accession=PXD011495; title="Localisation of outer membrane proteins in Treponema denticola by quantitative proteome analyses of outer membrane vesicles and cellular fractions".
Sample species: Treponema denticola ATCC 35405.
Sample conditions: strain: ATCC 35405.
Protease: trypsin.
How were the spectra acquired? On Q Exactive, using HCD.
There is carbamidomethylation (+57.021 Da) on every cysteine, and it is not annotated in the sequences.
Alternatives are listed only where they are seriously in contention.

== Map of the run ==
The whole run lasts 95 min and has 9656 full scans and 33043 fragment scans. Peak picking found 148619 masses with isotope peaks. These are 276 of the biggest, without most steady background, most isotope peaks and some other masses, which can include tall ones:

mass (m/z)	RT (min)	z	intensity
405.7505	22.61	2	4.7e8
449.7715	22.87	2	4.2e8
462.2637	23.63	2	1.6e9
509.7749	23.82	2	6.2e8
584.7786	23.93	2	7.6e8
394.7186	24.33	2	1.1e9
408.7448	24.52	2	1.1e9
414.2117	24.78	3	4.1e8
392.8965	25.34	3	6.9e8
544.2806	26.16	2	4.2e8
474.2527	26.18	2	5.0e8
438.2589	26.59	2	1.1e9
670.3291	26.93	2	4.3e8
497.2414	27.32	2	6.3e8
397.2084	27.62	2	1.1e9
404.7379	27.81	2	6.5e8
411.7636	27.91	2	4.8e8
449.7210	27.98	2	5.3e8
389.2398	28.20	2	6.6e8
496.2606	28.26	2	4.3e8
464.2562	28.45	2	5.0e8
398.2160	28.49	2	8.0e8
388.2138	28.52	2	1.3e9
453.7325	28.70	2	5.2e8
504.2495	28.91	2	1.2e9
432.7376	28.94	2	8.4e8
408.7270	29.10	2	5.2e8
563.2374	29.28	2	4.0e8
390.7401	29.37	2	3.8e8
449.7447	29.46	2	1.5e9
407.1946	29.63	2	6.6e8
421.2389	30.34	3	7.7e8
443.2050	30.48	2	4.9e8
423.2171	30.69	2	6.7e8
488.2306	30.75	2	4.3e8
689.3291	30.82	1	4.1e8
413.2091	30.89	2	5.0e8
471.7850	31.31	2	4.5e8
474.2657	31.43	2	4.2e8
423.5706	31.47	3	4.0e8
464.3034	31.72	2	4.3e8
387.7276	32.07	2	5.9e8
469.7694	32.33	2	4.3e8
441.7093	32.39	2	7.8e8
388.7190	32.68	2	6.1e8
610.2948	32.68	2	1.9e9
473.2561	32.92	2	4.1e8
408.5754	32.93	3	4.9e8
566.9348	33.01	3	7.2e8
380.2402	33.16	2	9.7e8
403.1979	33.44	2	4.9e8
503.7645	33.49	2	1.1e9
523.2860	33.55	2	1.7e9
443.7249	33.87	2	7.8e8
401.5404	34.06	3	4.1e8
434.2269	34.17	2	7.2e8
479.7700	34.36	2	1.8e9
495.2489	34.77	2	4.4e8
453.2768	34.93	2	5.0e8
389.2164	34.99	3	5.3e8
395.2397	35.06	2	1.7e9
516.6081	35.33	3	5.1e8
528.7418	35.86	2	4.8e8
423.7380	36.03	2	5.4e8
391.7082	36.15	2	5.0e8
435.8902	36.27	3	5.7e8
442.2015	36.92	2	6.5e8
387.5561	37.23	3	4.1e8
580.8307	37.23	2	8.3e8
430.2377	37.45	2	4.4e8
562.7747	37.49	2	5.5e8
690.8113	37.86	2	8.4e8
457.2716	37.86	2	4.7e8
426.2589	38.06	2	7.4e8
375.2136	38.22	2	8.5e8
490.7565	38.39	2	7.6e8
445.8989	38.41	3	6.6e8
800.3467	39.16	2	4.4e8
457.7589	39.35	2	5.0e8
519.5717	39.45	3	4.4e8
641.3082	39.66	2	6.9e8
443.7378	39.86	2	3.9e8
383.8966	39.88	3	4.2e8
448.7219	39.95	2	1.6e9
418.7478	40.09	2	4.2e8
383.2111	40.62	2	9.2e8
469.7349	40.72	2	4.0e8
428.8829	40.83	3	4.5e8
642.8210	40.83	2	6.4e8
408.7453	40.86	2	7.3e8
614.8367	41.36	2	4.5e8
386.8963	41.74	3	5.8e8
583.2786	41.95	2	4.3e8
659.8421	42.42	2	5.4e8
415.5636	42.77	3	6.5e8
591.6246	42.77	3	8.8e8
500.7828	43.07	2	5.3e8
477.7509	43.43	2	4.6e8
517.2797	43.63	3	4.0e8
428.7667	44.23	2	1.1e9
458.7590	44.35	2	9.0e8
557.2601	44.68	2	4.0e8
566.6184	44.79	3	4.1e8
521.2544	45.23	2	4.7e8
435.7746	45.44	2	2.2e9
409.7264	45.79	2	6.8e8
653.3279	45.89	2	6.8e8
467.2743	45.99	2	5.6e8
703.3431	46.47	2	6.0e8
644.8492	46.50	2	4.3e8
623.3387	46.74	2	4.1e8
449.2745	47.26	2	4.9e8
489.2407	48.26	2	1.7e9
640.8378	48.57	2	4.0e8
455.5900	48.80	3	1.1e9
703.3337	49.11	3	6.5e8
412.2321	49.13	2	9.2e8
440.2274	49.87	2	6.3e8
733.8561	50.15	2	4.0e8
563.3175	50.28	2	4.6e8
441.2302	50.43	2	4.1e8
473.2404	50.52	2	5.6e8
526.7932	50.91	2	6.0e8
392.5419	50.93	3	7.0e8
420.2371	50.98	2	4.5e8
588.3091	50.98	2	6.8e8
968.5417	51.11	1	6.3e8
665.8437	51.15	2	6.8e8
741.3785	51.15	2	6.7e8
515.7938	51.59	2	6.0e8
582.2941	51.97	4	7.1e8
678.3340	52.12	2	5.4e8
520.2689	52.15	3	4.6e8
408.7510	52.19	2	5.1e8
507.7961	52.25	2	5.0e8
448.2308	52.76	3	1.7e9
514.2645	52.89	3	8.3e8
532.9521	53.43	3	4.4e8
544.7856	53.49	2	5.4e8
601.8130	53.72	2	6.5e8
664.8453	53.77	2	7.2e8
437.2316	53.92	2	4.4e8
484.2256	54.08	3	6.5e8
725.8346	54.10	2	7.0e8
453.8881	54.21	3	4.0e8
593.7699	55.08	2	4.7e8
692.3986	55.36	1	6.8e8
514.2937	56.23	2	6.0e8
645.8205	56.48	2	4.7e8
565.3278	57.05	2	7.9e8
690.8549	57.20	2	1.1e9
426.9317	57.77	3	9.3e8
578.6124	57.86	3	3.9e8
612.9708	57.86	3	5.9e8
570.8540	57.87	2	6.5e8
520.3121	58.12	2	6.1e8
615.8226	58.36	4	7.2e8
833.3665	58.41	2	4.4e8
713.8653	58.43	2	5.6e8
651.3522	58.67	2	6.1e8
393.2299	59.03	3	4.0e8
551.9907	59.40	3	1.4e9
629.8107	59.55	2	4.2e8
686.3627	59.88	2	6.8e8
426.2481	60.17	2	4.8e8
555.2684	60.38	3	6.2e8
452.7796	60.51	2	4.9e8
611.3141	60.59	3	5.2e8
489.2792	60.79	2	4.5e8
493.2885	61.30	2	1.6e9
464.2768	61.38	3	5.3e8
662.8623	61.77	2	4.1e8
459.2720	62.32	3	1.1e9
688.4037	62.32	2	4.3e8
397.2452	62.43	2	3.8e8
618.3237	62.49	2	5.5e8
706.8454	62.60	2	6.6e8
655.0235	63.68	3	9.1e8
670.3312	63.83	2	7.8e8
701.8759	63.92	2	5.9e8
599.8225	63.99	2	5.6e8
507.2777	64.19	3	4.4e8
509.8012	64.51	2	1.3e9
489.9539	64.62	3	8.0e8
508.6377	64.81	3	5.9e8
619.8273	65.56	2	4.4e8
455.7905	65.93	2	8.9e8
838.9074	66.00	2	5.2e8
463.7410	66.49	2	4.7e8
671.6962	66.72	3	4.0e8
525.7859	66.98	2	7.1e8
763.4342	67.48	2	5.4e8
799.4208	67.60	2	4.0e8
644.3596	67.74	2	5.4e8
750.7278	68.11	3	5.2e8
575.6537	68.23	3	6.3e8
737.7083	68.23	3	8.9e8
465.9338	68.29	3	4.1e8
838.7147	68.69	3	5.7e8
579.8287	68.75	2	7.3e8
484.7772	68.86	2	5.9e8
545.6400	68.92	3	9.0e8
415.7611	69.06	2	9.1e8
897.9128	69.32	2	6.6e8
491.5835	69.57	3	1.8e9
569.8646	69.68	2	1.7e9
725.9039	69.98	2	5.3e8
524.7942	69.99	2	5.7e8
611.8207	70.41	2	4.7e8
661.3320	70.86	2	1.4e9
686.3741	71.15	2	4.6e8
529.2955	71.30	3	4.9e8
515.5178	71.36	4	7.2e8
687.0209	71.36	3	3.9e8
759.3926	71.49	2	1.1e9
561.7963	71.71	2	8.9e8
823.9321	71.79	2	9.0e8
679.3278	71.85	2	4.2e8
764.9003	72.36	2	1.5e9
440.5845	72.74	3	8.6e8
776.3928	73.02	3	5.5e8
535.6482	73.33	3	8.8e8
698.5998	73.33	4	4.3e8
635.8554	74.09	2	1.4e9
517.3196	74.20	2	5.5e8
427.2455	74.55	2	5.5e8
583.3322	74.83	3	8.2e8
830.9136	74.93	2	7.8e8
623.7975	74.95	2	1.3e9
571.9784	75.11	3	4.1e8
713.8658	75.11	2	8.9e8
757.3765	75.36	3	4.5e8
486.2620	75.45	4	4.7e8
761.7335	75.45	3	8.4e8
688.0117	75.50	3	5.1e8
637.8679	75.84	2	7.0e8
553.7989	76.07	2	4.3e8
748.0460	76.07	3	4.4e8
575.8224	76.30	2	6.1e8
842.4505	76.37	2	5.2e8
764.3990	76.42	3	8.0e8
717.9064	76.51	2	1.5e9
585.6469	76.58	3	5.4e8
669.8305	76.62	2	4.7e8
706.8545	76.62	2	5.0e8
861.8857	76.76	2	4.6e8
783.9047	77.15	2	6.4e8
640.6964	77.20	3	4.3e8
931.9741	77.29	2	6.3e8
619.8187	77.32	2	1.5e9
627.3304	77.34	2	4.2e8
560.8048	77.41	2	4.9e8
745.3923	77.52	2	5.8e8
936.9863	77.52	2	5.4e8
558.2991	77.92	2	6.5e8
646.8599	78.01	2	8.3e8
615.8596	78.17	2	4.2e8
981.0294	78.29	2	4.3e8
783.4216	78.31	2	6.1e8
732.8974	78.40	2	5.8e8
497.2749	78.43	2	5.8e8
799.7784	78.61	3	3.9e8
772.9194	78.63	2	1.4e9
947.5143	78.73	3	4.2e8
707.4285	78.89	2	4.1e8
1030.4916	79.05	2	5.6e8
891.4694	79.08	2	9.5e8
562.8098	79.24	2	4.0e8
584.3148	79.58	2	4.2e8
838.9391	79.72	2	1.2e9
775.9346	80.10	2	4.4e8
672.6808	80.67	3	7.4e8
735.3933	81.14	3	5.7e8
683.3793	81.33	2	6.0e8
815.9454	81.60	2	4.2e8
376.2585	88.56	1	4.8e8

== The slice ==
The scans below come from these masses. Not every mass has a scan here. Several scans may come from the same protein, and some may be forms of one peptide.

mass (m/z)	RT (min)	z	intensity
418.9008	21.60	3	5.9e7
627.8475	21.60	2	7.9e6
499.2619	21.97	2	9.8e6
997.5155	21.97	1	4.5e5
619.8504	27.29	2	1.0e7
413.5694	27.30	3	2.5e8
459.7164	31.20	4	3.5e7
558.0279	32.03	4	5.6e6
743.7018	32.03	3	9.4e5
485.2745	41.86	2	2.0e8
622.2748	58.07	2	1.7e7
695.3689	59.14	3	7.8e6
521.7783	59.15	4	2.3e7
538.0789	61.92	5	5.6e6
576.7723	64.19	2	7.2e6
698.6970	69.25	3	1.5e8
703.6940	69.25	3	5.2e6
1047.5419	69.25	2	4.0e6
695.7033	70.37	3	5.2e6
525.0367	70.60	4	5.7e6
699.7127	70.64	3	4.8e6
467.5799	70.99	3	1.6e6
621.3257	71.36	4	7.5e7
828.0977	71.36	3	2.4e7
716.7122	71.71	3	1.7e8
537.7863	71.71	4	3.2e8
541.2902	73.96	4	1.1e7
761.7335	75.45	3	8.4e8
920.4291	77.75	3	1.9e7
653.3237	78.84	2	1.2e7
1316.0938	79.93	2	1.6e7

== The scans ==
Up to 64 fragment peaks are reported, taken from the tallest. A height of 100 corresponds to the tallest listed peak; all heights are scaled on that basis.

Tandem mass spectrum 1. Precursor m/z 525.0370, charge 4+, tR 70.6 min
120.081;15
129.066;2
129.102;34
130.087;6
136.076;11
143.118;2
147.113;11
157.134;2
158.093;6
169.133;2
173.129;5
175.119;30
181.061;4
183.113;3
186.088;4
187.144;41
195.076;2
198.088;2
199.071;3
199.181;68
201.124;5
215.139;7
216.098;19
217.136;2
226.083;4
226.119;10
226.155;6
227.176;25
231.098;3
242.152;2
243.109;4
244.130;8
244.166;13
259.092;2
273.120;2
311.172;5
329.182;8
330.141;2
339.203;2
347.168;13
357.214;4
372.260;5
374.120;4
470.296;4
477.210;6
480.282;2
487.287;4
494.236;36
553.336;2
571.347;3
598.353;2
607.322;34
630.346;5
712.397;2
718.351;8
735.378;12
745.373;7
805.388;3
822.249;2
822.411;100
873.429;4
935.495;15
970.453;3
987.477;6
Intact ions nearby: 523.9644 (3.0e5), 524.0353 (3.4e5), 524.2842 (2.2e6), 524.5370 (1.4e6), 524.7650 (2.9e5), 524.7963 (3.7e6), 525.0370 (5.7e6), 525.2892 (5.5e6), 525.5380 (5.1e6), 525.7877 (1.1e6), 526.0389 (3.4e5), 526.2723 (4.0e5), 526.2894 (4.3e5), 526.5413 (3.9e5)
Peak labels: y1-H2O = 129.102 | y1-NH3 = 130.087 | y1 = 147.113 | a2 = 187.144 | b2 = 215.139 | y2-H2O = 226.155 | int. NGA = 243.109 | y2 = 244.166 | int. LDK = 357.214 | y3 = 372.260 | int. DE[Methyl]D = 374.120 | int. LDKL = 470.296 | y4 = 487.287 | y9 2+ = 494.236 | b5-H2O = 553.336 | b5 = 571.347 | y5 = 630.346 | y6 = 745.373 | y8 = 873.429 | y9-NH3 = 970.453 | y9 = 987.477
Suggested sequence: TLDKLIQNAINGADE[Methyl]DKPK (0.90)
From: Lipoprotein (TDE_0731, Q73PR5)

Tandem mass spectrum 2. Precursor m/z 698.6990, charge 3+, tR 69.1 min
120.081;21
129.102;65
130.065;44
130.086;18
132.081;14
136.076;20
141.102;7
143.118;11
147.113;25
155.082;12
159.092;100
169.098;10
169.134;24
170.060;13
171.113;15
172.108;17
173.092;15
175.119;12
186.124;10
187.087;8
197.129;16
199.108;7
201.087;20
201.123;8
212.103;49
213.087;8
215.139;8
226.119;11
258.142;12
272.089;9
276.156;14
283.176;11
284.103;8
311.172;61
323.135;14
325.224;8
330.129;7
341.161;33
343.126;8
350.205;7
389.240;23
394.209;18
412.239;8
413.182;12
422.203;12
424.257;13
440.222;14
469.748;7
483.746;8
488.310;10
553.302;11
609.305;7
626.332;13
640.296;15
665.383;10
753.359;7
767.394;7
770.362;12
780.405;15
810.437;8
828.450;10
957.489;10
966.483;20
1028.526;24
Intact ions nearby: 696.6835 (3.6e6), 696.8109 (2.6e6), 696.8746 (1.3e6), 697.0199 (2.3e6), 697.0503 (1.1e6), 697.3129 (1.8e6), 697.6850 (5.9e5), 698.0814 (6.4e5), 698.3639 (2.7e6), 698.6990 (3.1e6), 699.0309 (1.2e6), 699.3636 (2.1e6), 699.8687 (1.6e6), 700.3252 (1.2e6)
Peak labels: y1-H2O = 129.102 | y1-NH3 = 130.086 | y1 = 147.113 | imm W = 159.092 | y2-H2O = 258.142 | y2 = 276.156 | b2-H2O = 284.103 | int. PNV = 311.172 | int. KPV = 325.224 | int. AEE = 330.129 | int. PGW = 341.161 | y6 2+ = 350.205 | y3 = 389.240 | b3-NH3 = 413.182 | int. PNVI = 424.257 | b8 2+ = 483.746 | y4 = 488.310 | int. PNVIE = 553.302 | b5-NH3 = 609.305 | b5 = 626.332 | b7 = 780.405 | y7-H2O = 810.437 | y7 = 828.450 | y8 = 957.489 | b8 = 966.483 | y9 = 1028.526
Suggested sequence: WDKPVPGWVAEEPNVIEK as its M+1 isotope (0.99)
From: Lipoprotein (TDE_0731, Q73PR5)

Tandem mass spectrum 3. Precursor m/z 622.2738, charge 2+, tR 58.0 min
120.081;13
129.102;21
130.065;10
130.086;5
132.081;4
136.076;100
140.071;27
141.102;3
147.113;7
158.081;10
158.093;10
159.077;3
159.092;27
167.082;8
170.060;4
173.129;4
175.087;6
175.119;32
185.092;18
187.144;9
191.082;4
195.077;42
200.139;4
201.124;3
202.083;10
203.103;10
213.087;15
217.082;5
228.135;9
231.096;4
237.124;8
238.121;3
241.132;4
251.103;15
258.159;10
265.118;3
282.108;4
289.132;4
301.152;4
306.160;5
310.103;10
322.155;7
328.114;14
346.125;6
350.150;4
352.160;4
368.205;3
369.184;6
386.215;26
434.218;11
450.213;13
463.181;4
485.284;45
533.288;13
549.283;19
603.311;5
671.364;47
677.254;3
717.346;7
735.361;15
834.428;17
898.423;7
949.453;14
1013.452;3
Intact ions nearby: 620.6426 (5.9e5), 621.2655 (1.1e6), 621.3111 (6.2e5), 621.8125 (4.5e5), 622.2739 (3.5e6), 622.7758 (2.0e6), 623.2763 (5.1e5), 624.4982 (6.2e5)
Peak labels: imm Y = 136.076 | y1-NH3 = 158.093 | imm W = 159.092 | y1 = 175.119 | a2 = 203.103 | b2-H2O = 213.087 | b2 = 231.096 | y2-CH4SO = 258.159 | y2 = 322.155 | b3-H2O = 328.114 | b3 = 346.125 | y3-CH4SO = 386.215 | y3 = 450.213 | y4-CH4SO = 485.284 | y4 = 549.283 | y5-CH4SO = 671.364 | b5-H2O = 677.254 | y5 = 735.361 | y6-CH4SO = 834.428 | y6 = 898.423 | y7-CH4SO = 949.453 | y7 = 1013.452
Suggested sequence: ETDYWVQM[Oxidation]R (0.99)
From: Lipoprotein (TDE_0731, Q73PR5)

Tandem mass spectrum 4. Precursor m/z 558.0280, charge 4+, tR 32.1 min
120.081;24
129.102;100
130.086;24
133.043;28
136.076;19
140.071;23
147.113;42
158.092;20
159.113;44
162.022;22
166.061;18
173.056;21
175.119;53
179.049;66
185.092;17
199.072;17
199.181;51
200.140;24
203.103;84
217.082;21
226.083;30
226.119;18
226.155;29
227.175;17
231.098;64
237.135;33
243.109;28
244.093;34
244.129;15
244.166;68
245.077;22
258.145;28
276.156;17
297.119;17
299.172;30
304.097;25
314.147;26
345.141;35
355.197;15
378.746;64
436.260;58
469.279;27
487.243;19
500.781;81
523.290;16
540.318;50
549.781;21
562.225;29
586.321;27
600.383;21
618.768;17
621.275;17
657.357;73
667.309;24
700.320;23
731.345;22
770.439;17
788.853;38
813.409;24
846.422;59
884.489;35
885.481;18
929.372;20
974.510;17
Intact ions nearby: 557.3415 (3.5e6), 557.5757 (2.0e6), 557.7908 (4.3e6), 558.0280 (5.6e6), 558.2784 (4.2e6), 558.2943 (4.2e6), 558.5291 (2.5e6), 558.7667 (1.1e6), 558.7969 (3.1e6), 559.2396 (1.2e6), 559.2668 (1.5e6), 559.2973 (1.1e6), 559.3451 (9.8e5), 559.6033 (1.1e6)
Peak labels: y1-H2O = 129.102 | y1-NH3 = 130.086 | y1 = 147.113 | a2 = 199.181 | y3 2+ = 203.103 | b2 = 227.175 | int. N[Deamidated]GA = 244.093 | y2-H2O = 258.145 | y2 = 276.156 | int. NAI = 299.172 | int. QNA = 314.147 | b4 = 469.279 | b5-NH3 = 523.290 | b5 = 540.318 | y5 = 621.275 | y11 2+ = 667.309 | int. PKSEEE = 700.320 | y13 2+ = 731.345 | y14 2+ = 788.853 | y7 = 846.422 | y8 = 974.510
Suggested sequence: LIQNAIN[Deamidated]GADEDKPKSEEEK (0.90)
From: Lipoprotein (TDE_0731, Q73PR5)

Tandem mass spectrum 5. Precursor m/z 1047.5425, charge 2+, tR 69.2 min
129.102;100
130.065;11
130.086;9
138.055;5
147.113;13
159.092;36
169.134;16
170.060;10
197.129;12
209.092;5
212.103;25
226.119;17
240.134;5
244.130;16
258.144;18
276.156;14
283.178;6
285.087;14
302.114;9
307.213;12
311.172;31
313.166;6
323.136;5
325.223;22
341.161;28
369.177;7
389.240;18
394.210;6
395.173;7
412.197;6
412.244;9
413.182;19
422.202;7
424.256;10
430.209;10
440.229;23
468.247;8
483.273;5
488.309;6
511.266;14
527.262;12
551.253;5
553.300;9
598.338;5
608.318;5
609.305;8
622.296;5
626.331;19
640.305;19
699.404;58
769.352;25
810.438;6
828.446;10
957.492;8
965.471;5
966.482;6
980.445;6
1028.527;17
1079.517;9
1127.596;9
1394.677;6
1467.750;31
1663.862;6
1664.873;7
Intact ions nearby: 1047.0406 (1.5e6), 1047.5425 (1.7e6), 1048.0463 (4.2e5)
Peak labels: y1-H2O = 129.102 | y1-NH3 = 130.086 | y1 = 147.113 | imm W = 159.092 | int. PV-CO = 169.134 | int. PV = 197.129 | int. PN = 212.103 | int. DK = 244.130 | y2-H2O = 258.144 | y2 = 276.156 | b2 = 302.114 | int. PNV = 311.172 | int. KPV = 325.223 | int. PGW = 341.161 | y3 = 389.240 | b3-H2O = 412.197 | b3-NH3 = 413.182 | int. PNVI = 424.256 | b3 = 430.209 | int. VPGW = 440.229 | y4 = 488.309 | int. PGWVA = 511.266 | b4 = 527.262 | int. PNVIE = 553.300 | a5 = 598.338 | b5-H2O = 608.318 | b5-NH3 = 609.305 | b5 = 626.331 | y6 = 699.404 | y7-H2O = 810.438 | y7 = 828.446 | y8 = 957.492 | b17-NH3 2+ = 965.471 | b8 = 966.482 | y9 = 1028.527 | y10 = 1127.596 | b12 = 1394.677 | y13 = 1467.750 | y15 = 1663.862 | y15 isotope = 1664.873
Suggested sequence: WDKPVPGWVAEEPNVIEK as its M+1 isotope (0.99)
From: Lipoprotein (TDE_0731, Q73PR5)

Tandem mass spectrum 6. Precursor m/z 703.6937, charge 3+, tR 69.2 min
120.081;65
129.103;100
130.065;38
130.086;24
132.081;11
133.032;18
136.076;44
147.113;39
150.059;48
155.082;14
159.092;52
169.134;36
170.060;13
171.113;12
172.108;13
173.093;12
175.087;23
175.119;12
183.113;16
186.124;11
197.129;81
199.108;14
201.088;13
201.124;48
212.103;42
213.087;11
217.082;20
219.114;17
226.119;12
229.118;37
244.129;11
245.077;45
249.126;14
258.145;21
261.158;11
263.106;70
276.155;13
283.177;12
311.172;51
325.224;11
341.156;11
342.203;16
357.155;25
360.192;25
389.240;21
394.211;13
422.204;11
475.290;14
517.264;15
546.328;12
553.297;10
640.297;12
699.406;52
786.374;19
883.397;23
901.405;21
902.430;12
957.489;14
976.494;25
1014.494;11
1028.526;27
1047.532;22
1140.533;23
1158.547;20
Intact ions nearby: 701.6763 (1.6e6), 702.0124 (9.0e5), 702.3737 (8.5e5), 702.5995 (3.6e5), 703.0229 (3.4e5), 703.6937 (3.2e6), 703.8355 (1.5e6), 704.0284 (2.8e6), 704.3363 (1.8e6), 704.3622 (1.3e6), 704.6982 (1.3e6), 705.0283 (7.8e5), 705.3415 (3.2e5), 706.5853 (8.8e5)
Peak labels: y1-H2O = 129.103 | y1-NH3 = 130.086 | y1 = 147.113 | imm W = 159.092 | y2-H2O = 258.145 | y2 = 276.155 | y3 = 389.240 | y6 = 699.406 | y8 = 957.489 | y9 = 1028.526
Suggested sequence: WDKPVPGW[Oxidation]VAEEPNVIEK (0.20) or WDKPVP[Oxidation]GWVAEEPNVIEK (0.15) or anything else (0.65)
The peaks do not settle the modification site.
From: Lipoprotein (TDE_0731, Q73PR5), if the peptide is right

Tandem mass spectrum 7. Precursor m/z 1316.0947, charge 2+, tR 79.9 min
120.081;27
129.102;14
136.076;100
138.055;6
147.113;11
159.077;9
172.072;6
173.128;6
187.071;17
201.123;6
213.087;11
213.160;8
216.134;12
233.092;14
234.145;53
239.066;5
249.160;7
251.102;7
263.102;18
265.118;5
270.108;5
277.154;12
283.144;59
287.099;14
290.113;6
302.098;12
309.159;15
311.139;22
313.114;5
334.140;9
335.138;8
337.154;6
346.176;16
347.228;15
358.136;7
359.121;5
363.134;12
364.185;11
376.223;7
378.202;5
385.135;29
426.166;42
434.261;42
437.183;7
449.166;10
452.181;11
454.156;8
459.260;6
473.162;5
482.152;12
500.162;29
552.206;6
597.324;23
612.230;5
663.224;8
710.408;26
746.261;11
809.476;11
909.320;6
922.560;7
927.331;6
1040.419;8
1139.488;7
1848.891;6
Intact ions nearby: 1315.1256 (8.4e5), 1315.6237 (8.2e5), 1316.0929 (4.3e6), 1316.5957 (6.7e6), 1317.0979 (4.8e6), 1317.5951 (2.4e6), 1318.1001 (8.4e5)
Peak labels: imm F = 120.081 | y1-H2O = 129.102 | imm Y = 136.076 | y1 = 147.113 | int. DA-CO = 159.077 | int. GN = 172.072 | int. SI-CO = 173.128 | int. DA = 187.071 | int. SI = 201.123 | int. PD = 213.087 | int. LV = 213.160 | y2-H2O = 216.134 | int. YS-H2O = 233.092 | y2 = 234.145 | int. YL-CO = 249.160 | int. YS = 251.102 | int. FD = 263.102 | int. YT = 265.118 | int. PDG = 270.108 | int. YL = 277.154 | a2 = 283.144 | int. DGN = 287.099 | int. DAD = 302.098 | b2 = 311.139 | int. FDA = 334.140 | int. LYS-H2O = 346.176 | y3 = 347.228 | int. ADGN = 358.136 | int. DADG = 359.121 | int. LYS = 364.185 | int. YLV = 376.223 | int. TYL = 378.202 | int. PDGD = 385.135 | b3 = 426.166 | y4 = 434.261 | int. FDAD = 449.166 | int. PDGDD = 500.162 | y5 = 597.324 | b5 = 612.230 | int. PDGDDY = 663.224 | y6 = 710.408 | y7 = 809.476 | y8 = 922.560 | y16 = 1848.891
Suggested sequence: YFDADGNPDGDDYTYLVLYSISK (0.99)
From: Lipoprotein (TDE_0731, Q73PR5)

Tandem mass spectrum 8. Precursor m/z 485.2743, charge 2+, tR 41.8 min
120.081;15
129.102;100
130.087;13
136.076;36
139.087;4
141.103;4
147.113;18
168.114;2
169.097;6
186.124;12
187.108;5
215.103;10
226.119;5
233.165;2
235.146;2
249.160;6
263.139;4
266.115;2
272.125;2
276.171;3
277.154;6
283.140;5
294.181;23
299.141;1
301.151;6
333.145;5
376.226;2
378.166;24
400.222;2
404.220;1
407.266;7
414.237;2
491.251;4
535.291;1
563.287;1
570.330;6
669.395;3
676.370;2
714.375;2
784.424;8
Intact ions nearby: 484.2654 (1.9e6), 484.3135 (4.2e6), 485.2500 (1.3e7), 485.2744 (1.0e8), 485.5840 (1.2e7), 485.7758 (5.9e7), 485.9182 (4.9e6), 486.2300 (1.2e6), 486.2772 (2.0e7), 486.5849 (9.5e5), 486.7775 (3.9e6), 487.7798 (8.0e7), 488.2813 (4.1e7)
Peak labels: imm F = 120.081 | y1-H2O = 129.102 | y1-NH3 = 130.087 | imm Y = 136.076 | y1 = 147.113 | b2-H2O = 168.114 | b2-NH3 = 169.097 | b2 = 186.124 | int. DV-CO = 187.108 | int. DV = 215.103 | int. VY-CO = 235.146 | int. VY = 263.139 | y2-H2O = 276.171 | y2-NH3 = 277.154 | b3-H2O = 283.140 | y2 = 294.181 | b3 = 301.151 | int. VYL = 376.226 | int. DVY = 378.166 | b4 = 400.222 | y3 = 407.266 | int. DVYL = 491.251 | a5 = 535.291 | b5 = 563.287 | y4 = 570.330 | y5 = 669.395 | b6 = 676.370 | y6 = 784.424
Suggested sequence: GKDVYLFK (0.99)
From: Lipoprotein (TDE_0731, Q73PR5)

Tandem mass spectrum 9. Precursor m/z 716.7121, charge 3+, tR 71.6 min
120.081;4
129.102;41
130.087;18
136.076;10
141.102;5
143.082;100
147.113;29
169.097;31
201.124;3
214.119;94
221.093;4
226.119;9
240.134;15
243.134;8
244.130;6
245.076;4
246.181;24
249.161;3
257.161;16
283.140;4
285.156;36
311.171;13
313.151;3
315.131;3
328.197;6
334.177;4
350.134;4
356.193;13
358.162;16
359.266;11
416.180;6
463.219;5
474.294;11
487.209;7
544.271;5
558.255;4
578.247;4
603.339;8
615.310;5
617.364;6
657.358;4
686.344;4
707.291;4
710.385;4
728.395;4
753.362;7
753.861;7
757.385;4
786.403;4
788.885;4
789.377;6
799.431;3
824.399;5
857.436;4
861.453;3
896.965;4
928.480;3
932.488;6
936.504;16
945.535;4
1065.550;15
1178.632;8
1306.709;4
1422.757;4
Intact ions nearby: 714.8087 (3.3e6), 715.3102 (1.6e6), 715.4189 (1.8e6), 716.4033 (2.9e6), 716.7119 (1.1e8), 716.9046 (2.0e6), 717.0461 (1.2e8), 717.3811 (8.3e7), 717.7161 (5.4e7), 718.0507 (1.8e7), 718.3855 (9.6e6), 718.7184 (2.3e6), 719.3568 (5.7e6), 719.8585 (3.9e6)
Peak labels: y1-H2O = 129.102 | y1-NH3 = 130.087 | imm Y = 136.076 | b2 = 143.082 | y1 = 147.113 | b3 = 214.119 | int. GY = 221.093 | int. IE = 243.134 | int. DK = 244.130 | int. ED = 245.076 | y2 = 246.181 | a4 = 257.161 | b4 = 285.156 | int. AAGD = 315.131 | a5 = 328.197 | int. GYL = 334.177 | int. EGY = 350.134 | b5 = 356.193 | int. LED = 358.162 | y3 = 359.266 | int. GDKD = 416.180 | int. IEGY = 463.219 | y4 = 474.294 | y5 = 603.339 | y15 2+ = 861.453 | y16 2+ = 896.965 | y17 2+ = 932.488 | y8 = 936.504 | y9 = 1065.550 | y10 = 1178.632
Suggested sequence: AAAAAAGDKDKIEGYLEDIVK (0.99)
From: Lipoprotein (TDE_0731, Q73PR5)

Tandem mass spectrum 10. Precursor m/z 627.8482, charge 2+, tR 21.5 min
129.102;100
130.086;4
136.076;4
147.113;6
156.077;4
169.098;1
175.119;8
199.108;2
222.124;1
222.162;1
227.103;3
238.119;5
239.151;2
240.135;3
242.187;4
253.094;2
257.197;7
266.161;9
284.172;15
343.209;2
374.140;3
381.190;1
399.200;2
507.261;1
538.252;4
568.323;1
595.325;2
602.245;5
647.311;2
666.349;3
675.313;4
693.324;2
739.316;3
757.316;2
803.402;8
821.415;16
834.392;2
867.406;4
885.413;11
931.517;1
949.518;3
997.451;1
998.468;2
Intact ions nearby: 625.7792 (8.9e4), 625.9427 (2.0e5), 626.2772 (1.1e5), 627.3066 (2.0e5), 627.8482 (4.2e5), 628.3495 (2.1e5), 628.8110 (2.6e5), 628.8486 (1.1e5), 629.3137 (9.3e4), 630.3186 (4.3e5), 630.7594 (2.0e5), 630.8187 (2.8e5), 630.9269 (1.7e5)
Peak labels: y1-H2O = 129.102 | y1-NH3 = 130.086 | y1 = 147.113 | b2 = 242.187 | y2-H2O = 266.161 | y2 = 284.172 | y3-H2O = 381.190 | y3 = 399.200 | y8 2+ = 507.261 | y5-CH4SO = 595.325 | y7-CH4SO = 821.415 | y7-H2O = 867.406 | y7 = 885.413 | y8-CH4SO = 949.518
Suggested sequence: IKKPEM[Oxidation]LDHK (0.99)
From: Lipoprotein (TDE_0731, Q73PR5)

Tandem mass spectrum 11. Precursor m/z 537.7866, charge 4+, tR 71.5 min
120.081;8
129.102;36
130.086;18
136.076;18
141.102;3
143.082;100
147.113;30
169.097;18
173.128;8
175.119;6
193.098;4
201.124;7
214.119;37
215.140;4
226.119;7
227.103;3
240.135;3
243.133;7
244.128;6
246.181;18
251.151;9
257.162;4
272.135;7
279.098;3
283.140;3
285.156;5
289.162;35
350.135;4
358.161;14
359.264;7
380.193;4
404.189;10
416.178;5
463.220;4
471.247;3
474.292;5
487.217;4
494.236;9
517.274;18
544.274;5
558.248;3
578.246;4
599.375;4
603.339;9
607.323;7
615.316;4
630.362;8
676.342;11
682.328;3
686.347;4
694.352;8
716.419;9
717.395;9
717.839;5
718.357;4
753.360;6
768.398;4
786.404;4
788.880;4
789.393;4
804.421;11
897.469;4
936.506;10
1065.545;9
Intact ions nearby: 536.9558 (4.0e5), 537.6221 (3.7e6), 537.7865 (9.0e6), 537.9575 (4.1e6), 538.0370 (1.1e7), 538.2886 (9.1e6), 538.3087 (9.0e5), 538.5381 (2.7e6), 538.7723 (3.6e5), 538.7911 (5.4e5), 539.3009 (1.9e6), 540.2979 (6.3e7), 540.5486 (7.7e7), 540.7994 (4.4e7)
Same neutral mass as scan 9, at another charge and at about the same time. Shared peaks include that scan's b4, y1, y2, y3, y4, y5, y8 and y9.
Peak labels: y1-H2O = 129.102 | y1-NH3 = 130.086 | imm Y = 136.076 | b2 = 143.082 | y1 = 147.113 | b3 = 214.119 | int. IE-CO = 215.140 | int. IE = 243.133 | int. DK = 244.128 | y2 = 246.181 | a4 = 257.162 | b4 = 285.156 | int. EGY = 350.135 | int. LED = 358.161 | y3 = 359.264 | int. GDKD = 416.178 | int. IEGY = 463.220 | int. LEDI = 471.247 | y4 = 474.292 | y5 = 603.339 | y6 = 716.419 | y8 = 936.506 | y9 = 1065.545
Suggested sequence: AAAAAAGDKDKIEGYLEDIVK (0.99)
From: Lipoprotein (TDE_0731, Q73PR5)

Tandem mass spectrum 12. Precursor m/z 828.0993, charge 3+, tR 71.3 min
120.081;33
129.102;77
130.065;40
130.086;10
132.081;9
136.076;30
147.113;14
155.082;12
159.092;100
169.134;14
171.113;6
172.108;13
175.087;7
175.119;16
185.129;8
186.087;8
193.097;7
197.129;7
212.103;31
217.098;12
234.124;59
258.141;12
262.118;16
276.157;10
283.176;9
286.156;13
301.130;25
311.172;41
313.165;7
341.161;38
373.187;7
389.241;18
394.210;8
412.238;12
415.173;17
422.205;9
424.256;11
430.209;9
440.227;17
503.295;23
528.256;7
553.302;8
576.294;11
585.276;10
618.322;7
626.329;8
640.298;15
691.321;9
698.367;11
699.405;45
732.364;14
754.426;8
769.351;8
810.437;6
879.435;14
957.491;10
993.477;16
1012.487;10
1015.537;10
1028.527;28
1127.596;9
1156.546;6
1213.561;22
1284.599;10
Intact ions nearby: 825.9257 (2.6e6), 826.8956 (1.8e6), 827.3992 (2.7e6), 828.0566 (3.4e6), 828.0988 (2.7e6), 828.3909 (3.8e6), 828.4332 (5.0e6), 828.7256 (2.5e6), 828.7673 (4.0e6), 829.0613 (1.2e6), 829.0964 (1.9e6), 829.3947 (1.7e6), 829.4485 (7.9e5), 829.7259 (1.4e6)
Peak labels: imm F = 120.081 | y1-H2O = 129.102 | y1-NH3 = 130.086 | y1 = 147.113 | imm W = 159.092 | a2 = 234.124 | b2 = 262.118 | y2 = 276.157 | int. PNV = 311.172 | int. PGW = 341.161 | b3-NH3 = 373.187 | y3 = 389.241 | int. PNVI = 424.256 | int. KWD = 430.209 | int. VPGW = 440.227 | int. PNVIE = 553.302 | b4 = 576.294 | b5 = 691.321 | y18 3+ = 698.367 | y6 = 699.405 | y7-H2O = 810.437 | y8 = 957.491 | b8 = 1015.537 | y9 = 1028.527 | y10 = 1127.596
Suggested sequence: NFKWDKPVPGWVAEEPNVIEK (0.99)
From: Lipoprotein (TDE_0731, Q73PR5)

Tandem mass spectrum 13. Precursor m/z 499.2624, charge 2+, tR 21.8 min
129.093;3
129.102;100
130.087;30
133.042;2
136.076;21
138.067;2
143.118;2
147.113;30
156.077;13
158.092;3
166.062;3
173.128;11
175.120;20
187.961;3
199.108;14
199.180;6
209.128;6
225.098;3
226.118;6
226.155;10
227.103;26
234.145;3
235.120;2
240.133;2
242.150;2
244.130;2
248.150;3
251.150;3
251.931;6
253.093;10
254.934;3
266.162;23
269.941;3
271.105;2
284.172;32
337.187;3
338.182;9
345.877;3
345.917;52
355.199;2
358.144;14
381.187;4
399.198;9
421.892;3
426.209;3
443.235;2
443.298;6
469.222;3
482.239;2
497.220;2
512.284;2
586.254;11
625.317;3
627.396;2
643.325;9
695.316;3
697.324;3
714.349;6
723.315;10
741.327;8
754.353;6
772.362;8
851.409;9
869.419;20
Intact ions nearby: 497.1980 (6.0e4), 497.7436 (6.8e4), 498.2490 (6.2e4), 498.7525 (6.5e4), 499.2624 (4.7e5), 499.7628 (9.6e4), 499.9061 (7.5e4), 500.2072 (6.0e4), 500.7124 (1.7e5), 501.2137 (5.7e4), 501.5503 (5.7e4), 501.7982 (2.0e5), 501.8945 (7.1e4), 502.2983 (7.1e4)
Compared with scan 10, this peptide measures about 257.17 Da lighter. Shared peaks include scan 10's y1, y2 and y3.
Peak labels: y1-H2O = 129.102 | y1-NH3 = 130.087 | y1 = 147.113 | b2-NH3 = 209.128 | b2 = 226.155 | y2-H2O = 266.162 | y2 = 284.172 | b3-H2O = 337.187 | b3 = 355.199 | int. PEM = 358.144 | y3-H2O = 381.187 | y3 = 399.198 | b7 2+ = 426.209 | int. MLDH = 497.220 | y4 = 512.284 | int. PEMLD = 586.254 | y5-H2O = 625.317 | y5 = 643.325 | b6-NH3 = 697.324 | b6 = 714.349 | int. PEMLDH = 723.315 | y6-H2O = 754.353 | y6 = 772.362 | b7 = 851.409 | y7 = 869.419
Suggested sequence: KPEMLDHK (0.99)
From: Lipoprotein (TDE_0731, Q73PR5)

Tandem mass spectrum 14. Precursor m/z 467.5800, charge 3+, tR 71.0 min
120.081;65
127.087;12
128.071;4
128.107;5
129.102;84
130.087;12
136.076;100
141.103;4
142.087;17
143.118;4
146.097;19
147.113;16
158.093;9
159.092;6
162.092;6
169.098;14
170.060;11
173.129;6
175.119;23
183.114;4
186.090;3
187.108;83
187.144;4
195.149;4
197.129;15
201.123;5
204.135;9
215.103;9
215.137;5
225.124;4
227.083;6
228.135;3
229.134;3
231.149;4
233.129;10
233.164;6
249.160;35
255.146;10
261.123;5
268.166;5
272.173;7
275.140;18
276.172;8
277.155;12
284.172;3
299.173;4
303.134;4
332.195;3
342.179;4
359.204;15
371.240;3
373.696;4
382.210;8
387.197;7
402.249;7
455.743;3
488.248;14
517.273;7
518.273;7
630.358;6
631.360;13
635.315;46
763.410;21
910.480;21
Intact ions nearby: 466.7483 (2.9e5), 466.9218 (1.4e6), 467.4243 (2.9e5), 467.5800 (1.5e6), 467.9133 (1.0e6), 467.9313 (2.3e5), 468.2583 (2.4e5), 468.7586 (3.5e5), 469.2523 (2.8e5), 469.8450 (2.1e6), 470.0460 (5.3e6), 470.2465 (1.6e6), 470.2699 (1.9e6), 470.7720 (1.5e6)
Peak labels: imm F = 120.081 | imm Y = 136.076 | y1-NH3 = 158.093 | y1 = 175.119 | a2 = 187.108 | b2 = 215.103 | int. YL-CO = 249.160 | y2-NH3 = 255.146 | y2 = 272.173 | int. FK = 276.172 | int. YL = 277.155 | y3-NH3 = 342.179 | y3 = 359.204 | y6-NH3 2+ = 373.696 | y6 2+ = 382.210 | y7 2+ = 455.743 | y4 = 488.248 | y5 = 635.315 | y6 = 763.410 | y7 = 910.480
Suggested sequence: DVYLFKFESPR (0.99)
From: Lipoprotein (TDE_0731, Q73PR5)

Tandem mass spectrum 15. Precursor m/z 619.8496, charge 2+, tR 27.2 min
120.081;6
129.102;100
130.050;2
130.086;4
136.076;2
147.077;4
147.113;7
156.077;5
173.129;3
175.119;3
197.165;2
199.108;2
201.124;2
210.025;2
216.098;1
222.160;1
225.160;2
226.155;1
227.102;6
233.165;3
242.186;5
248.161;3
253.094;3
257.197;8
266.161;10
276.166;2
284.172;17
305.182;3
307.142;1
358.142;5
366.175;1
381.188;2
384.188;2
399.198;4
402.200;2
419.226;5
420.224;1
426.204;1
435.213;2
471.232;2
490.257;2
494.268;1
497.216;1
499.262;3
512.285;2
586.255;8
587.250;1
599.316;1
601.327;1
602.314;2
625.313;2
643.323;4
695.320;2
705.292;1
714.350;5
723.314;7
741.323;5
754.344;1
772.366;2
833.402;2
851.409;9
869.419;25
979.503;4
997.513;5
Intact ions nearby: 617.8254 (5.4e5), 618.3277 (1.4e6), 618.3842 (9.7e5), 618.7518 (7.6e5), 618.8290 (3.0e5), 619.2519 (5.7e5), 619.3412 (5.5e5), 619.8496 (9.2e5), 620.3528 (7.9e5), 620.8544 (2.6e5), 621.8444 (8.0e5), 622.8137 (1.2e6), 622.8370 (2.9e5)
Against scan 10, this peptide measures about 16.00 Da lighter. Shared peaks include scan 10's b2, y1, y2 and y3. Moved by the same mass, divided by the ion's charge: that scan's y7 to 869.419, y8 2+ to 499.262.
Peak labels: y1-H2O = 129.102 | y1-NH3 = 130.086 | y1 = 147.113 | b2-NH3 = 225.160 | b2 = 242.186 | y2-H2O = 266.161 | y2 = 284.172 | int. PEM = 358.142 | int. LDH = 366.175 | y3-H2O = 381.188 | y3 = 399.198 | y7-H2O 2+ = 426.204 | y7 2+ = 435.213 | y8-H2O 2+ = 490.257 | y4-H2O = 494.268 | int. MLDH = 497.216 | y8 2+ = 499.262 | y4 = 512.285 | int. PEMLD = 586.255 | y5-H2O = 625.313 | y5 = 643.323 | int. PEMLDH = 723.314 | y6 = 772.366 | y7-H2O = 851.409 | y7 = 869.419 | y8-H2O = 979.503 | y8 = 997.513
Suggested sequence: IKKPEMLDHK (0.99)
From: Lipoprotein (TDE_0731, Q73PR5)

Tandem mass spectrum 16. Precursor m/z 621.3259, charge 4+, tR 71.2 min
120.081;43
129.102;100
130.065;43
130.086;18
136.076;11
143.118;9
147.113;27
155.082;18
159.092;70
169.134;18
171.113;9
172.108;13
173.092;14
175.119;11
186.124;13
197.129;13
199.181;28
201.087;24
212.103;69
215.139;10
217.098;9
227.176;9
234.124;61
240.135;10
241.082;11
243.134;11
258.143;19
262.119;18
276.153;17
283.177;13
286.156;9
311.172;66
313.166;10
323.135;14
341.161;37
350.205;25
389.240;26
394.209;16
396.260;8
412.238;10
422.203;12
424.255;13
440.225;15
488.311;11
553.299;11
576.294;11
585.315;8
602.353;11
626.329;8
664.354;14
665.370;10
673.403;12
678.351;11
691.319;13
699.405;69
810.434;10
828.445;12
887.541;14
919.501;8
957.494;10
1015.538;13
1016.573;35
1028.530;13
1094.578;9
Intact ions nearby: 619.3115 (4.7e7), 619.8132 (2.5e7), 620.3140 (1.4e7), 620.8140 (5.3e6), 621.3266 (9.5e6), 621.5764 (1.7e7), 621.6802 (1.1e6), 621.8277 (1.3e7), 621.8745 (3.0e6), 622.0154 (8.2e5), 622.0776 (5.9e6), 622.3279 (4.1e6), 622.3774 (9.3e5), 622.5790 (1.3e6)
The same neutral mass as scan 12, in a different charge state and at about the same time. Shared peaks include that scan's b5, b8, y1, y2, y3, y6, y8 and y9.
Peak labels: imm F = 120.081 | y1-H2O = 129.102 | y1-NH3 = 130.086 | y1 = 147.113 | imm W = 159.092 | a2 = 234.124 | y2-H2O = 258.143 | b2 = 262.119 | y2 = 276.153 | int. PNV = 311.172 | int. PGW = 341.161 | y6 2+ = 350.205 | y3 = 389.240 | int. PNVI = 424.255 | y4 = 488.311 | int. PNVIE = 553.299 | b4 = 576.294 | b10 2+ = 585.315 | y5 = 602.353 | b11 2+ = 678.351 | b5 = 691.319 | y6 = 699.405 | y7-H2O = 810.434 | y7 = 828.445 | y8 = 957.494 | b8 = 1015.538 | y9 = 1028.530 | b9-H2O = 1094.578
Suggested sequence: NFKWDKPVPGWVAEEPNVIEK (0.99)
From: Lipoprotein (TDE_0731, Q73PR5)

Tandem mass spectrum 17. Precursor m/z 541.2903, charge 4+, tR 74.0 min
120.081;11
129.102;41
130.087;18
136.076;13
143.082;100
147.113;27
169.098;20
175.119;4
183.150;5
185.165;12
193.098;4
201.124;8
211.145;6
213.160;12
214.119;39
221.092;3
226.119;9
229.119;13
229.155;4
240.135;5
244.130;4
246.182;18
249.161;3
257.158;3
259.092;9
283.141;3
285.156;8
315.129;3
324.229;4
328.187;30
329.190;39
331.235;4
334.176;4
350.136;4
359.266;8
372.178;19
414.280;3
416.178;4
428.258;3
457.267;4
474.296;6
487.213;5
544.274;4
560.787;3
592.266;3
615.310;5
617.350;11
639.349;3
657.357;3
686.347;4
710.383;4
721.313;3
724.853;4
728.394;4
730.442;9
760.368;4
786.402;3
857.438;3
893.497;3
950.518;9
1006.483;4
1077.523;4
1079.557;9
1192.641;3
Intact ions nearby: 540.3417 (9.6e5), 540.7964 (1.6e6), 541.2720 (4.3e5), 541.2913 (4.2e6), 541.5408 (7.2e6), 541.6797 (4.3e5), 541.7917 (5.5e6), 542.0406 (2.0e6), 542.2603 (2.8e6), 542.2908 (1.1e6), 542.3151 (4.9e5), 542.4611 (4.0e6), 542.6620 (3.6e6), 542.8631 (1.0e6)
Against scan 11, the neutral mass is about 14.01 Da heavier. Recurring here: scan 11's b2, b3, b4, y1, y2, y3 and y4. Shifted by that mass: that scan's y5 to 617.350, y6 to 730.442, y8 to 950.518, y9 to 1079.557.
Peak labels: y1-H2O = 129.102 | y1-NH3 = 130.087 | imm Y = 136.076 | b2 = 143.082 | y1 = 147.113 | int. IV-CO = 185.165 | int. GY-CO = 193.098 | int. DI-CO = 201.124 | int. IV = 213.160 | b3 = 214.119 | int. GY = 221.092 | int. DI = 229.119 | y2-NH3 = 229.155 | int. DK = 244.130 | y2 = 246.182 | int. E[Methyl]D = 259.092 | b4 = 285.156 | int. AAGD = 315.129 | int. DIV = 328.187 | int. GYL = 334.176 | int. EGY = 350.136 | y3 = 359.266 | int. LE[Methyl]D = 372.178 | int. GDKD = 416.178 | y4-NH3 = 457.267 | y4 = 474.296 | y5 = 617.350 | y6 = 730.442 | y7 = 893.497 | y8 = 950.518 | y9 = 1079.557 | y10 = 1192.641
Suggested sequence: AAAAAAGDKDKIEGYLE[Methyl]DIVK (0.90)
From: Lipoprotein (TDE_0731, Q73PR5)

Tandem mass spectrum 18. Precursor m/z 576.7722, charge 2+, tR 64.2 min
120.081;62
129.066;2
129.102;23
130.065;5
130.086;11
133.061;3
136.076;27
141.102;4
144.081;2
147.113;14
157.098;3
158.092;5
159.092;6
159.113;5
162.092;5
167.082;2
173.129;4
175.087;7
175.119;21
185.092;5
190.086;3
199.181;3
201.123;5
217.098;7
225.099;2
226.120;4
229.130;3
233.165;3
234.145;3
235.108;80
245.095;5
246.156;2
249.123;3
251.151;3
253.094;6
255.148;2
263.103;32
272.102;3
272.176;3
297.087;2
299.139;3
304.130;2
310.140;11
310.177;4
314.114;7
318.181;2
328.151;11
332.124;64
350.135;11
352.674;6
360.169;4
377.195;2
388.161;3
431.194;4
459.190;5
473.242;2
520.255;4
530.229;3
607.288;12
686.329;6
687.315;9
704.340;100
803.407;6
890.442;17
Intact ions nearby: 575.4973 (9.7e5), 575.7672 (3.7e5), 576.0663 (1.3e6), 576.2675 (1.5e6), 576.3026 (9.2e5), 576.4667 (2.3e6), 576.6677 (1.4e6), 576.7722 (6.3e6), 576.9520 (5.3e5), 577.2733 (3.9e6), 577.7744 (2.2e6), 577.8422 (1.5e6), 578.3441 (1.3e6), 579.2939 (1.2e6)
Peak labels: imm F = 120.081 | int. PS-CO = 157.098 | y1-NH3 = 158.092 | int. PS-H2O = 167.082 | y1 = 175.119 | int. PS = 185.092 | y2-NH3 = 229.130 | a2 = 235.108 | b2-H2O = 245.095 | y2 = 246.156 | b2 = 263.103 | int. PSE[Methyl]-H2O = 310.140 | int. PSE[Methyl] = 328.151 | b3-H2O = 332.124 | b3 = 350.135 | y6 2+ = 352.674 | y3-NH3 = 360.169 | y3 = 377.195 | b4-H2O = 431.194 | int. PSE[Methyl]M = 459.190 | y4 = 520.255 | int. PSE[Methyl]MA = 530.229 | y5 = 607.288 | y6-H2O = 686.329 | y6-NH3 = 687.315 | y6 = 704.340 | y7 = 803.407 | y8 = 890.442
Suggested sequence: DFSVPSE[Methyl]MAR (0.90)
From: Lipoprotein (TDE_0731, Q73PR5)

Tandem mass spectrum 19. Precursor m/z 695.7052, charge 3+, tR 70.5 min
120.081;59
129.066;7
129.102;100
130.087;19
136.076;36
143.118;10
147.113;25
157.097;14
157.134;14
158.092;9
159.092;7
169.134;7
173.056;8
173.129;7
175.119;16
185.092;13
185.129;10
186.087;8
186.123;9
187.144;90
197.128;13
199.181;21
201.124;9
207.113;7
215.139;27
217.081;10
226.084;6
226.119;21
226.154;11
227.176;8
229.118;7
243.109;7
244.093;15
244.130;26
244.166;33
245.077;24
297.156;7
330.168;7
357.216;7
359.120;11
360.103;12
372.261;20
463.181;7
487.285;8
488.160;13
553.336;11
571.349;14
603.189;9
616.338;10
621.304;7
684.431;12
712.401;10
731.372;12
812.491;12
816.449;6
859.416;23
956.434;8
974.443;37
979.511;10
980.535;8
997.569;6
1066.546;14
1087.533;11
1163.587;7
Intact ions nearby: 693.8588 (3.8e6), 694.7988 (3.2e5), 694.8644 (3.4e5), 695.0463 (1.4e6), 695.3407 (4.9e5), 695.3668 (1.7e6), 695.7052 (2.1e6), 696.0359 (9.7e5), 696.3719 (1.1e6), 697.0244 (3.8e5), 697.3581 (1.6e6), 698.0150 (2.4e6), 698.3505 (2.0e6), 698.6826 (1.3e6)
Peak labels: y1-H2O = 129.102 | y1-NH3 = 130.087 | y1 = 147.113 | a2 = 187.144 | b2-H2O = 197.128 | b2 = 215.139 | y2-H2O = 226.154 | int. N[Deamidated]GA = 244.093 | y2 = 244.166 | b3 = 330.168 | int. LDK = 357.216 | int. N[Deamidated]GAD = 359.120 | int. DED = 360.103 | y3 = 372.261 | y4 = 487.285 | b5-H2O = 553.336 | b5 = 571.349 | b6 = 684.431 | b7 = 812.491 | y8 = 859.416 | y9-H2O = 956.434 | y9 = 974.443 | b9-NH3 = 980.535 | b9 = 997.569 | y10 = 1087.533
Suggested sequence: TLDKLIQNAIN[Deamidated]GADEDKPK as its M+1 isotope (0.90)
From: Lipoprotein (TDE_0731, Q73PR5)

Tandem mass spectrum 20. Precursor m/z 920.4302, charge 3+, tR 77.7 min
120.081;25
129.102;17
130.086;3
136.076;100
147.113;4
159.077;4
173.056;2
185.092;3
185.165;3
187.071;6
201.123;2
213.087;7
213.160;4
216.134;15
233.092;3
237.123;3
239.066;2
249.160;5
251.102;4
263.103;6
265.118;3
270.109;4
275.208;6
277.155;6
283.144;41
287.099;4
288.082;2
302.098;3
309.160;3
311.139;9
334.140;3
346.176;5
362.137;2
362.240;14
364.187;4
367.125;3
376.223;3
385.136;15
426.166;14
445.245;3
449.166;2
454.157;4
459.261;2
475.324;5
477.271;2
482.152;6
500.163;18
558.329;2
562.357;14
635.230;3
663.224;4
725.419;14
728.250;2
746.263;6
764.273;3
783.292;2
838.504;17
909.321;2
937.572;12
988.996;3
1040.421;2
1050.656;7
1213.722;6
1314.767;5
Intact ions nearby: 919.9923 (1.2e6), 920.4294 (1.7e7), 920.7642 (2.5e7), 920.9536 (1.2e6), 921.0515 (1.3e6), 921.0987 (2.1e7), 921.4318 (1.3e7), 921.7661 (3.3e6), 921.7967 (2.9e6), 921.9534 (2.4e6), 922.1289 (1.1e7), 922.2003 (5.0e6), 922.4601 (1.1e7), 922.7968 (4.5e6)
Against scan 7, this peptide measures about 128.09 Da heavier. Recurring here: that scan's b2, b3 and y1. Shifted by that mass: scan 7's y2 to 362.240 (y3 here), y3 to 475.324 (y4 here), y4 to 562.357 (y5 here), y5 to 725.419 (y6 here), y6 to 838.504 (y7 here).
Peak labels: imm F = 120.081 | y1-H2O = 129.102 | y1-NH3 = 130.086 | imm Y = 136.076 | y1 = 147.113 | int. DA-CO = 159.077 | int. DG = 173.056 | int. PD-CO = 185.092 | int. LV-CO = 185.165 | int. DA = 187.071 | int. SI = 201.123 | int. PD = 213.087 | int. LV = 213.160 | int. SK = 216.134 | int. YS-H2O = 233.092 | int. YT-CO = 237.123 | int. YL-CO = 249.160 | int. YS = 251.102 | int. FD = 263.103 | int. YT = 265.118 | int. PDG = 270.109 | y2 = 275.208 | int. YL = 277.155 | a2 = 283.144 | int. DGN = 287.099 | int. DGD = 288.082 | int. DAD = 302.098 | b2 = 311.139 | int. FDA = 334.140 | int. LYS-H2O = 346.176 | y3 = 362.240 | int. LYS = 364.187 | int. YLV = 376.223 | int. PDGD = 385.136 | b3 = 426.166 | int. FDAD = 449.166 | y4 = 475.324 | int. TYLV = 477.271 | int. PDGDD = 500.163 | y5 = 562.357 | int. PDGDDY = 663.224 | y6 = 725.419 | b7 = 783.292 | y7 = 838.504 | y8 = 937.572 | y17 2+ = 988.996 | y9 = 1050.656 | y10 = 1213.722 | y11 = 1314.767
Suggested sequence: YFDADGNPDGDDYTYLVLYSISKK (0.99)
From: Lipoprotein (TDE_0731, Q73PR5)

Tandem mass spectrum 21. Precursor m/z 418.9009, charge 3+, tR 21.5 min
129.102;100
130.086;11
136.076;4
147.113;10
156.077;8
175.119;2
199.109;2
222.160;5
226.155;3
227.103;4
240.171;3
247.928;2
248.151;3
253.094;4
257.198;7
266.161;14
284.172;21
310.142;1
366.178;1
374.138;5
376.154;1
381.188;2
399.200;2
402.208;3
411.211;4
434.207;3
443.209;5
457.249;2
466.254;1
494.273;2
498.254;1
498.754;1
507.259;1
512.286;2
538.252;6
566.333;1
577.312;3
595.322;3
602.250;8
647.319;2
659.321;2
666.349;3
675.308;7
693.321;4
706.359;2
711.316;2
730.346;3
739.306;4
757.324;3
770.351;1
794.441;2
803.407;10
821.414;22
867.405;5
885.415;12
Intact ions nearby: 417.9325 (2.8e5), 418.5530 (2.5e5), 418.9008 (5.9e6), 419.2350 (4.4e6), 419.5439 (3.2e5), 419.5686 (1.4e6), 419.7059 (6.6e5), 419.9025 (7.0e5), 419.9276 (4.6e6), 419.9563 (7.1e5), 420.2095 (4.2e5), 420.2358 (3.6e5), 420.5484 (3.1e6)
Same neutral mass as scan 10, at another charge and at about the same time. Recurring here: scan 10's y1, y2, y3, y7 and y8 2+.
Peak labels: y1-H2O = 129.102 | y1-NH3 = 130.086 | y1 = 147.113 | y2-H2O = 266.161 | y2 = 284.172 | int. LDH = 366.178 | int. PEM[Oxidation] = 374.138 | int. M[Oxidation]LD = 376.154 | y3-H2O = 381.188 | y3 = 399.200 | y7-CH4SO 2+ = 411.211 | y7-H2O 2+ = 434.207 | y7 2+ = 443.209 | y4-H2O = 494.273 | y8-H2O 2+ = 498.254 | y8-H2O 2+ isotope = 498.754 | y8 2+ = 507.259 | y4 = 512.286 | y5-CH4SO = 595.322 | int. PEM[Oxidation]LD = 602.250 | y5 = 659.321 | int. PEM[Oxidation]LDH = 739.306 | y6-H2O = 770.351 | y7-CH4SO = 821.414 | y7-H2O = 867.405 | y7 = 885.415
Suggested sequence: IKKPEM[Oxidation]LDHK (0.99)
From: Lipoprotein (TDE_0731, Q73PR5)

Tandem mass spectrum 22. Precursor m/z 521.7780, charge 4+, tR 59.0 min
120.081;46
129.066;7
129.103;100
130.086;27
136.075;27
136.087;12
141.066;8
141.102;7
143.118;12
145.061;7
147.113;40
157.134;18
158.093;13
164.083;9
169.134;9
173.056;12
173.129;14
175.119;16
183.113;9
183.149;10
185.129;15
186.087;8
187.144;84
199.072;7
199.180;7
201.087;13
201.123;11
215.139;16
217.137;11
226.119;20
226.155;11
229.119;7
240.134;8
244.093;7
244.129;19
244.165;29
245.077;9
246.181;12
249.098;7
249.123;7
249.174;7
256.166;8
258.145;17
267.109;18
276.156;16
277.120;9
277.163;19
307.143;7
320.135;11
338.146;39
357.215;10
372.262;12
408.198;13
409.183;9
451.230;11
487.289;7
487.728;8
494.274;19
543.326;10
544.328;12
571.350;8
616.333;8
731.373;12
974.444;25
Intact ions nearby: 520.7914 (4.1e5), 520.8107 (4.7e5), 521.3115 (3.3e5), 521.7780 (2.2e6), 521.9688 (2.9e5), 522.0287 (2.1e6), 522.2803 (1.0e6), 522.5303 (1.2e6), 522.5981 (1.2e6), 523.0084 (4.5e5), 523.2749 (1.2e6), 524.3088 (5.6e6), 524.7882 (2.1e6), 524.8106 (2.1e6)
Relative to scan 1, this peptide measures about 13.04 Da lighter. The peaks in common include scan 1's b2, b5, y1, y2, y3 and y4. Shifted by that mass, divided by the ion's charge: that scan's y9 to 974.444, y9 2+ to 487.728.
Peak labels: y1-H2O = 129.103 | y1-NH3 = 130.086 | y1 = 147.113 | a2 = 187.144 | b2 = 215.139 | y2-H2O = 226.155 | int. N[Deamidated]GA = 244.093 | y2 = 244.165 | int. LDK = 357.215 | y3 = 372.262 | y4 = 487.289 | y9 2+ = 487.728 | b5 = 571.350 | y5 = 616.333 | y9 = 974.444
Suggested sequence: TLDKLIQNAIN[Deamidated]GADEDKPK (0.90)
From: Lipoprotein (TDE_0731, Q73PR5)

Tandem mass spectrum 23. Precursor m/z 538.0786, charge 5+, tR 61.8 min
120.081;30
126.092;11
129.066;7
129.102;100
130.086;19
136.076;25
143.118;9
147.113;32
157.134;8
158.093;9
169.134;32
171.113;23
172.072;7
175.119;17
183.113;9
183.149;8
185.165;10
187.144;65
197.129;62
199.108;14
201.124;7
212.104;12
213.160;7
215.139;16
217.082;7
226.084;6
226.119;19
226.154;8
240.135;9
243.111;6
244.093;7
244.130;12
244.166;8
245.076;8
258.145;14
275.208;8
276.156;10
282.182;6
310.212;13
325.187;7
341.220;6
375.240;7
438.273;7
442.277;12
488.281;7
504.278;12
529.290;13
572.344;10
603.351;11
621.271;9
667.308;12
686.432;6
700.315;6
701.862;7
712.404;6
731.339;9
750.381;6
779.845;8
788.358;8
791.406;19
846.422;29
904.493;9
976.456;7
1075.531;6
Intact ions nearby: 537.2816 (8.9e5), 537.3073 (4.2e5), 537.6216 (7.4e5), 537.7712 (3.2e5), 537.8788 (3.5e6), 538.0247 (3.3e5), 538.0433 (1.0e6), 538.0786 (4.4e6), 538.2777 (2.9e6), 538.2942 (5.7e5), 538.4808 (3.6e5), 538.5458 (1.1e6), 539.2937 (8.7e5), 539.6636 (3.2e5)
Peak labels: y1-H2O = 129.102 | y1-NH3 = 130.086 | y1 = 147.113 | a2 = 187.144 | b2-H2O = 197.129 | b2 = 215.139 | int. NGA = 243.111 | int. GAD = 244.093 | y2-H2O = 258.145 | y2 = 276.156 | y5 = 621.271 | y11 2+ = 667.308 | int. PKSEEE = 700.315 | y13 2+ = 731.339 | y14-NH3 2+ = 779.845 | y14 2+ = 788.358 | y7 = 846.422
Suggested sequence: TLDKLIQNAINGADEDKPKSEEEK as its M+1 isotope (0.85) or anything else (0.15)
From: Lipoprotein (TDE_0731, Q73PR5)

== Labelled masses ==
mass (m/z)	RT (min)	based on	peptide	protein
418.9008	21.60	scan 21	IKKPEM[Oxidation]LDHK	Lipoprotein (Q73PR5)
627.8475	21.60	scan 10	IKKPEM[Oxidation]LDHK	Lipoprotein (Q73PR5)
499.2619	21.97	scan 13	KPEMLDHK	Lipoprotein (Q73PR5)
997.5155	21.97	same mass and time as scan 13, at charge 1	KPEMLDHK	Lipoprotein (Q73PR5)
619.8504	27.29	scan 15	IKKPEMLDHK	Lipoprotein (Q73PR5)
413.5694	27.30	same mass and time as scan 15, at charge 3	IKKPEMLDHK	Lipoprotein (Q73PR5)
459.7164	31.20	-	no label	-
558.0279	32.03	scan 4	LIQNAIN[Deamidated]GADEDKPKSEEEK	Lipoprotein (Q73PR5)
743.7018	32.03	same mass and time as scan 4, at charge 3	LIQNAIN[Deamidated]GADEDKPKSEEEK	Lipoprotein (Q73PR5)
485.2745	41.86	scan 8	GKDVYLFK	Lipoprotein (Q73PR5)
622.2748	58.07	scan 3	ETDYWVQM[Oxidation]R	Lipoprotein (Q73PR5)
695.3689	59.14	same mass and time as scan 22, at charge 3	TLDKLIQNAIN[Deamidated]GADEDKPK	Lipoprotein (Q73PR5)
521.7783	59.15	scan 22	TLDKLIQNAIN[Deamidated]GADEDKPK	Lipoprotein (Q73PR5)
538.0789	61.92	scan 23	TLDKLIQNAINGADEDKPKSEEEK as its M+1 isotope	Lipoprotein (Q73PR5)
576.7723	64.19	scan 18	DFSVPSE[Methyl]MAR	Lipoprotein (Q73PR5)
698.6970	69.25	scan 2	WDKPVPGWVAEEPNVIEK as its M+1 isotope	Lipoprotein (Q73PR5)
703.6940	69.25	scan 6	WDKPVPGW[Oxidation]VAEEPNVIEK (only a guess)	Lipoprotein (Q73PR5), if the peptide is right
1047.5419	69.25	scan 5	WDKPVPGWVAEEPNVIEK as its M+1 isotope	Lipoprotein (Q73PR5)
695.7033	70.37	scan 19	TLDKLIQNAIN[Deamidated]GADEDKPK as its M+1 isotope	Lipoprotein (Q73PR5)
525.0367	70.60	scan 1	TLDKLIQNAINGADE[Methyl]DKPK	Lipoprotein (Q73PR5)
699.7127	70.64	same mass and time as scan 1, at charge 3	TLDKLIQNAINGADE[Methyl]DKPK	Lipoprotein (Q73PR5)
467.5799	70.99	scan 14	DVYLFKFESPR	Lipoprotein (Q73PR5)
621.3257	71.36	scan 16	NFKWDKPVPGWVAEEPNVIEK	Lipoprotein (Q73PR5)
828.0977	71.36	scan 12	NFKWDKPVPGWVAEEPNVIEK	Lipoprotein (Q73PR5)
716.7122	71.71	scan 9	AAAAAAGDKDKIEGYLEDIVK	Lipoprotein (Q73PR5)
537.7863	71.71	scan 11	AAAAAAGDKDKIEGYLEDIVK	Lipoprotein (Q73PR5)
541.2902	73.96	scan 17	AAAAAAGDKDKIEGYLE[Methyl]DIVK	Lipoprotein (Q73PR5)
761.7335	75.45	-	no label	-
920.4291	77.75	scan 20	YFDADGNPDGDDYTYLVLYSISKK	Lipoprotein (Q73PR5)
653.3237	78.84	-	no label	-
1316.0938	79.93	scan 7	YFDADGNPDGDDYTYLVLYSISK	Lipoprotein (Q73PR5)

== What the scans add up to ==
- Scans 1, 2, 3, 4, 5, 7, 8, 9, 10, 11, 12, 13, 14, 15, 16, 17, 18, 19, 20, 21, 22 and 23: 14 peptides of Lipoprotein (TDE_0731, Q73PR5). These scans cover residues 35-65, 71-83, 96-105, 115-135 and 148-204 of its 218 residues. Scan 6 may belong here too.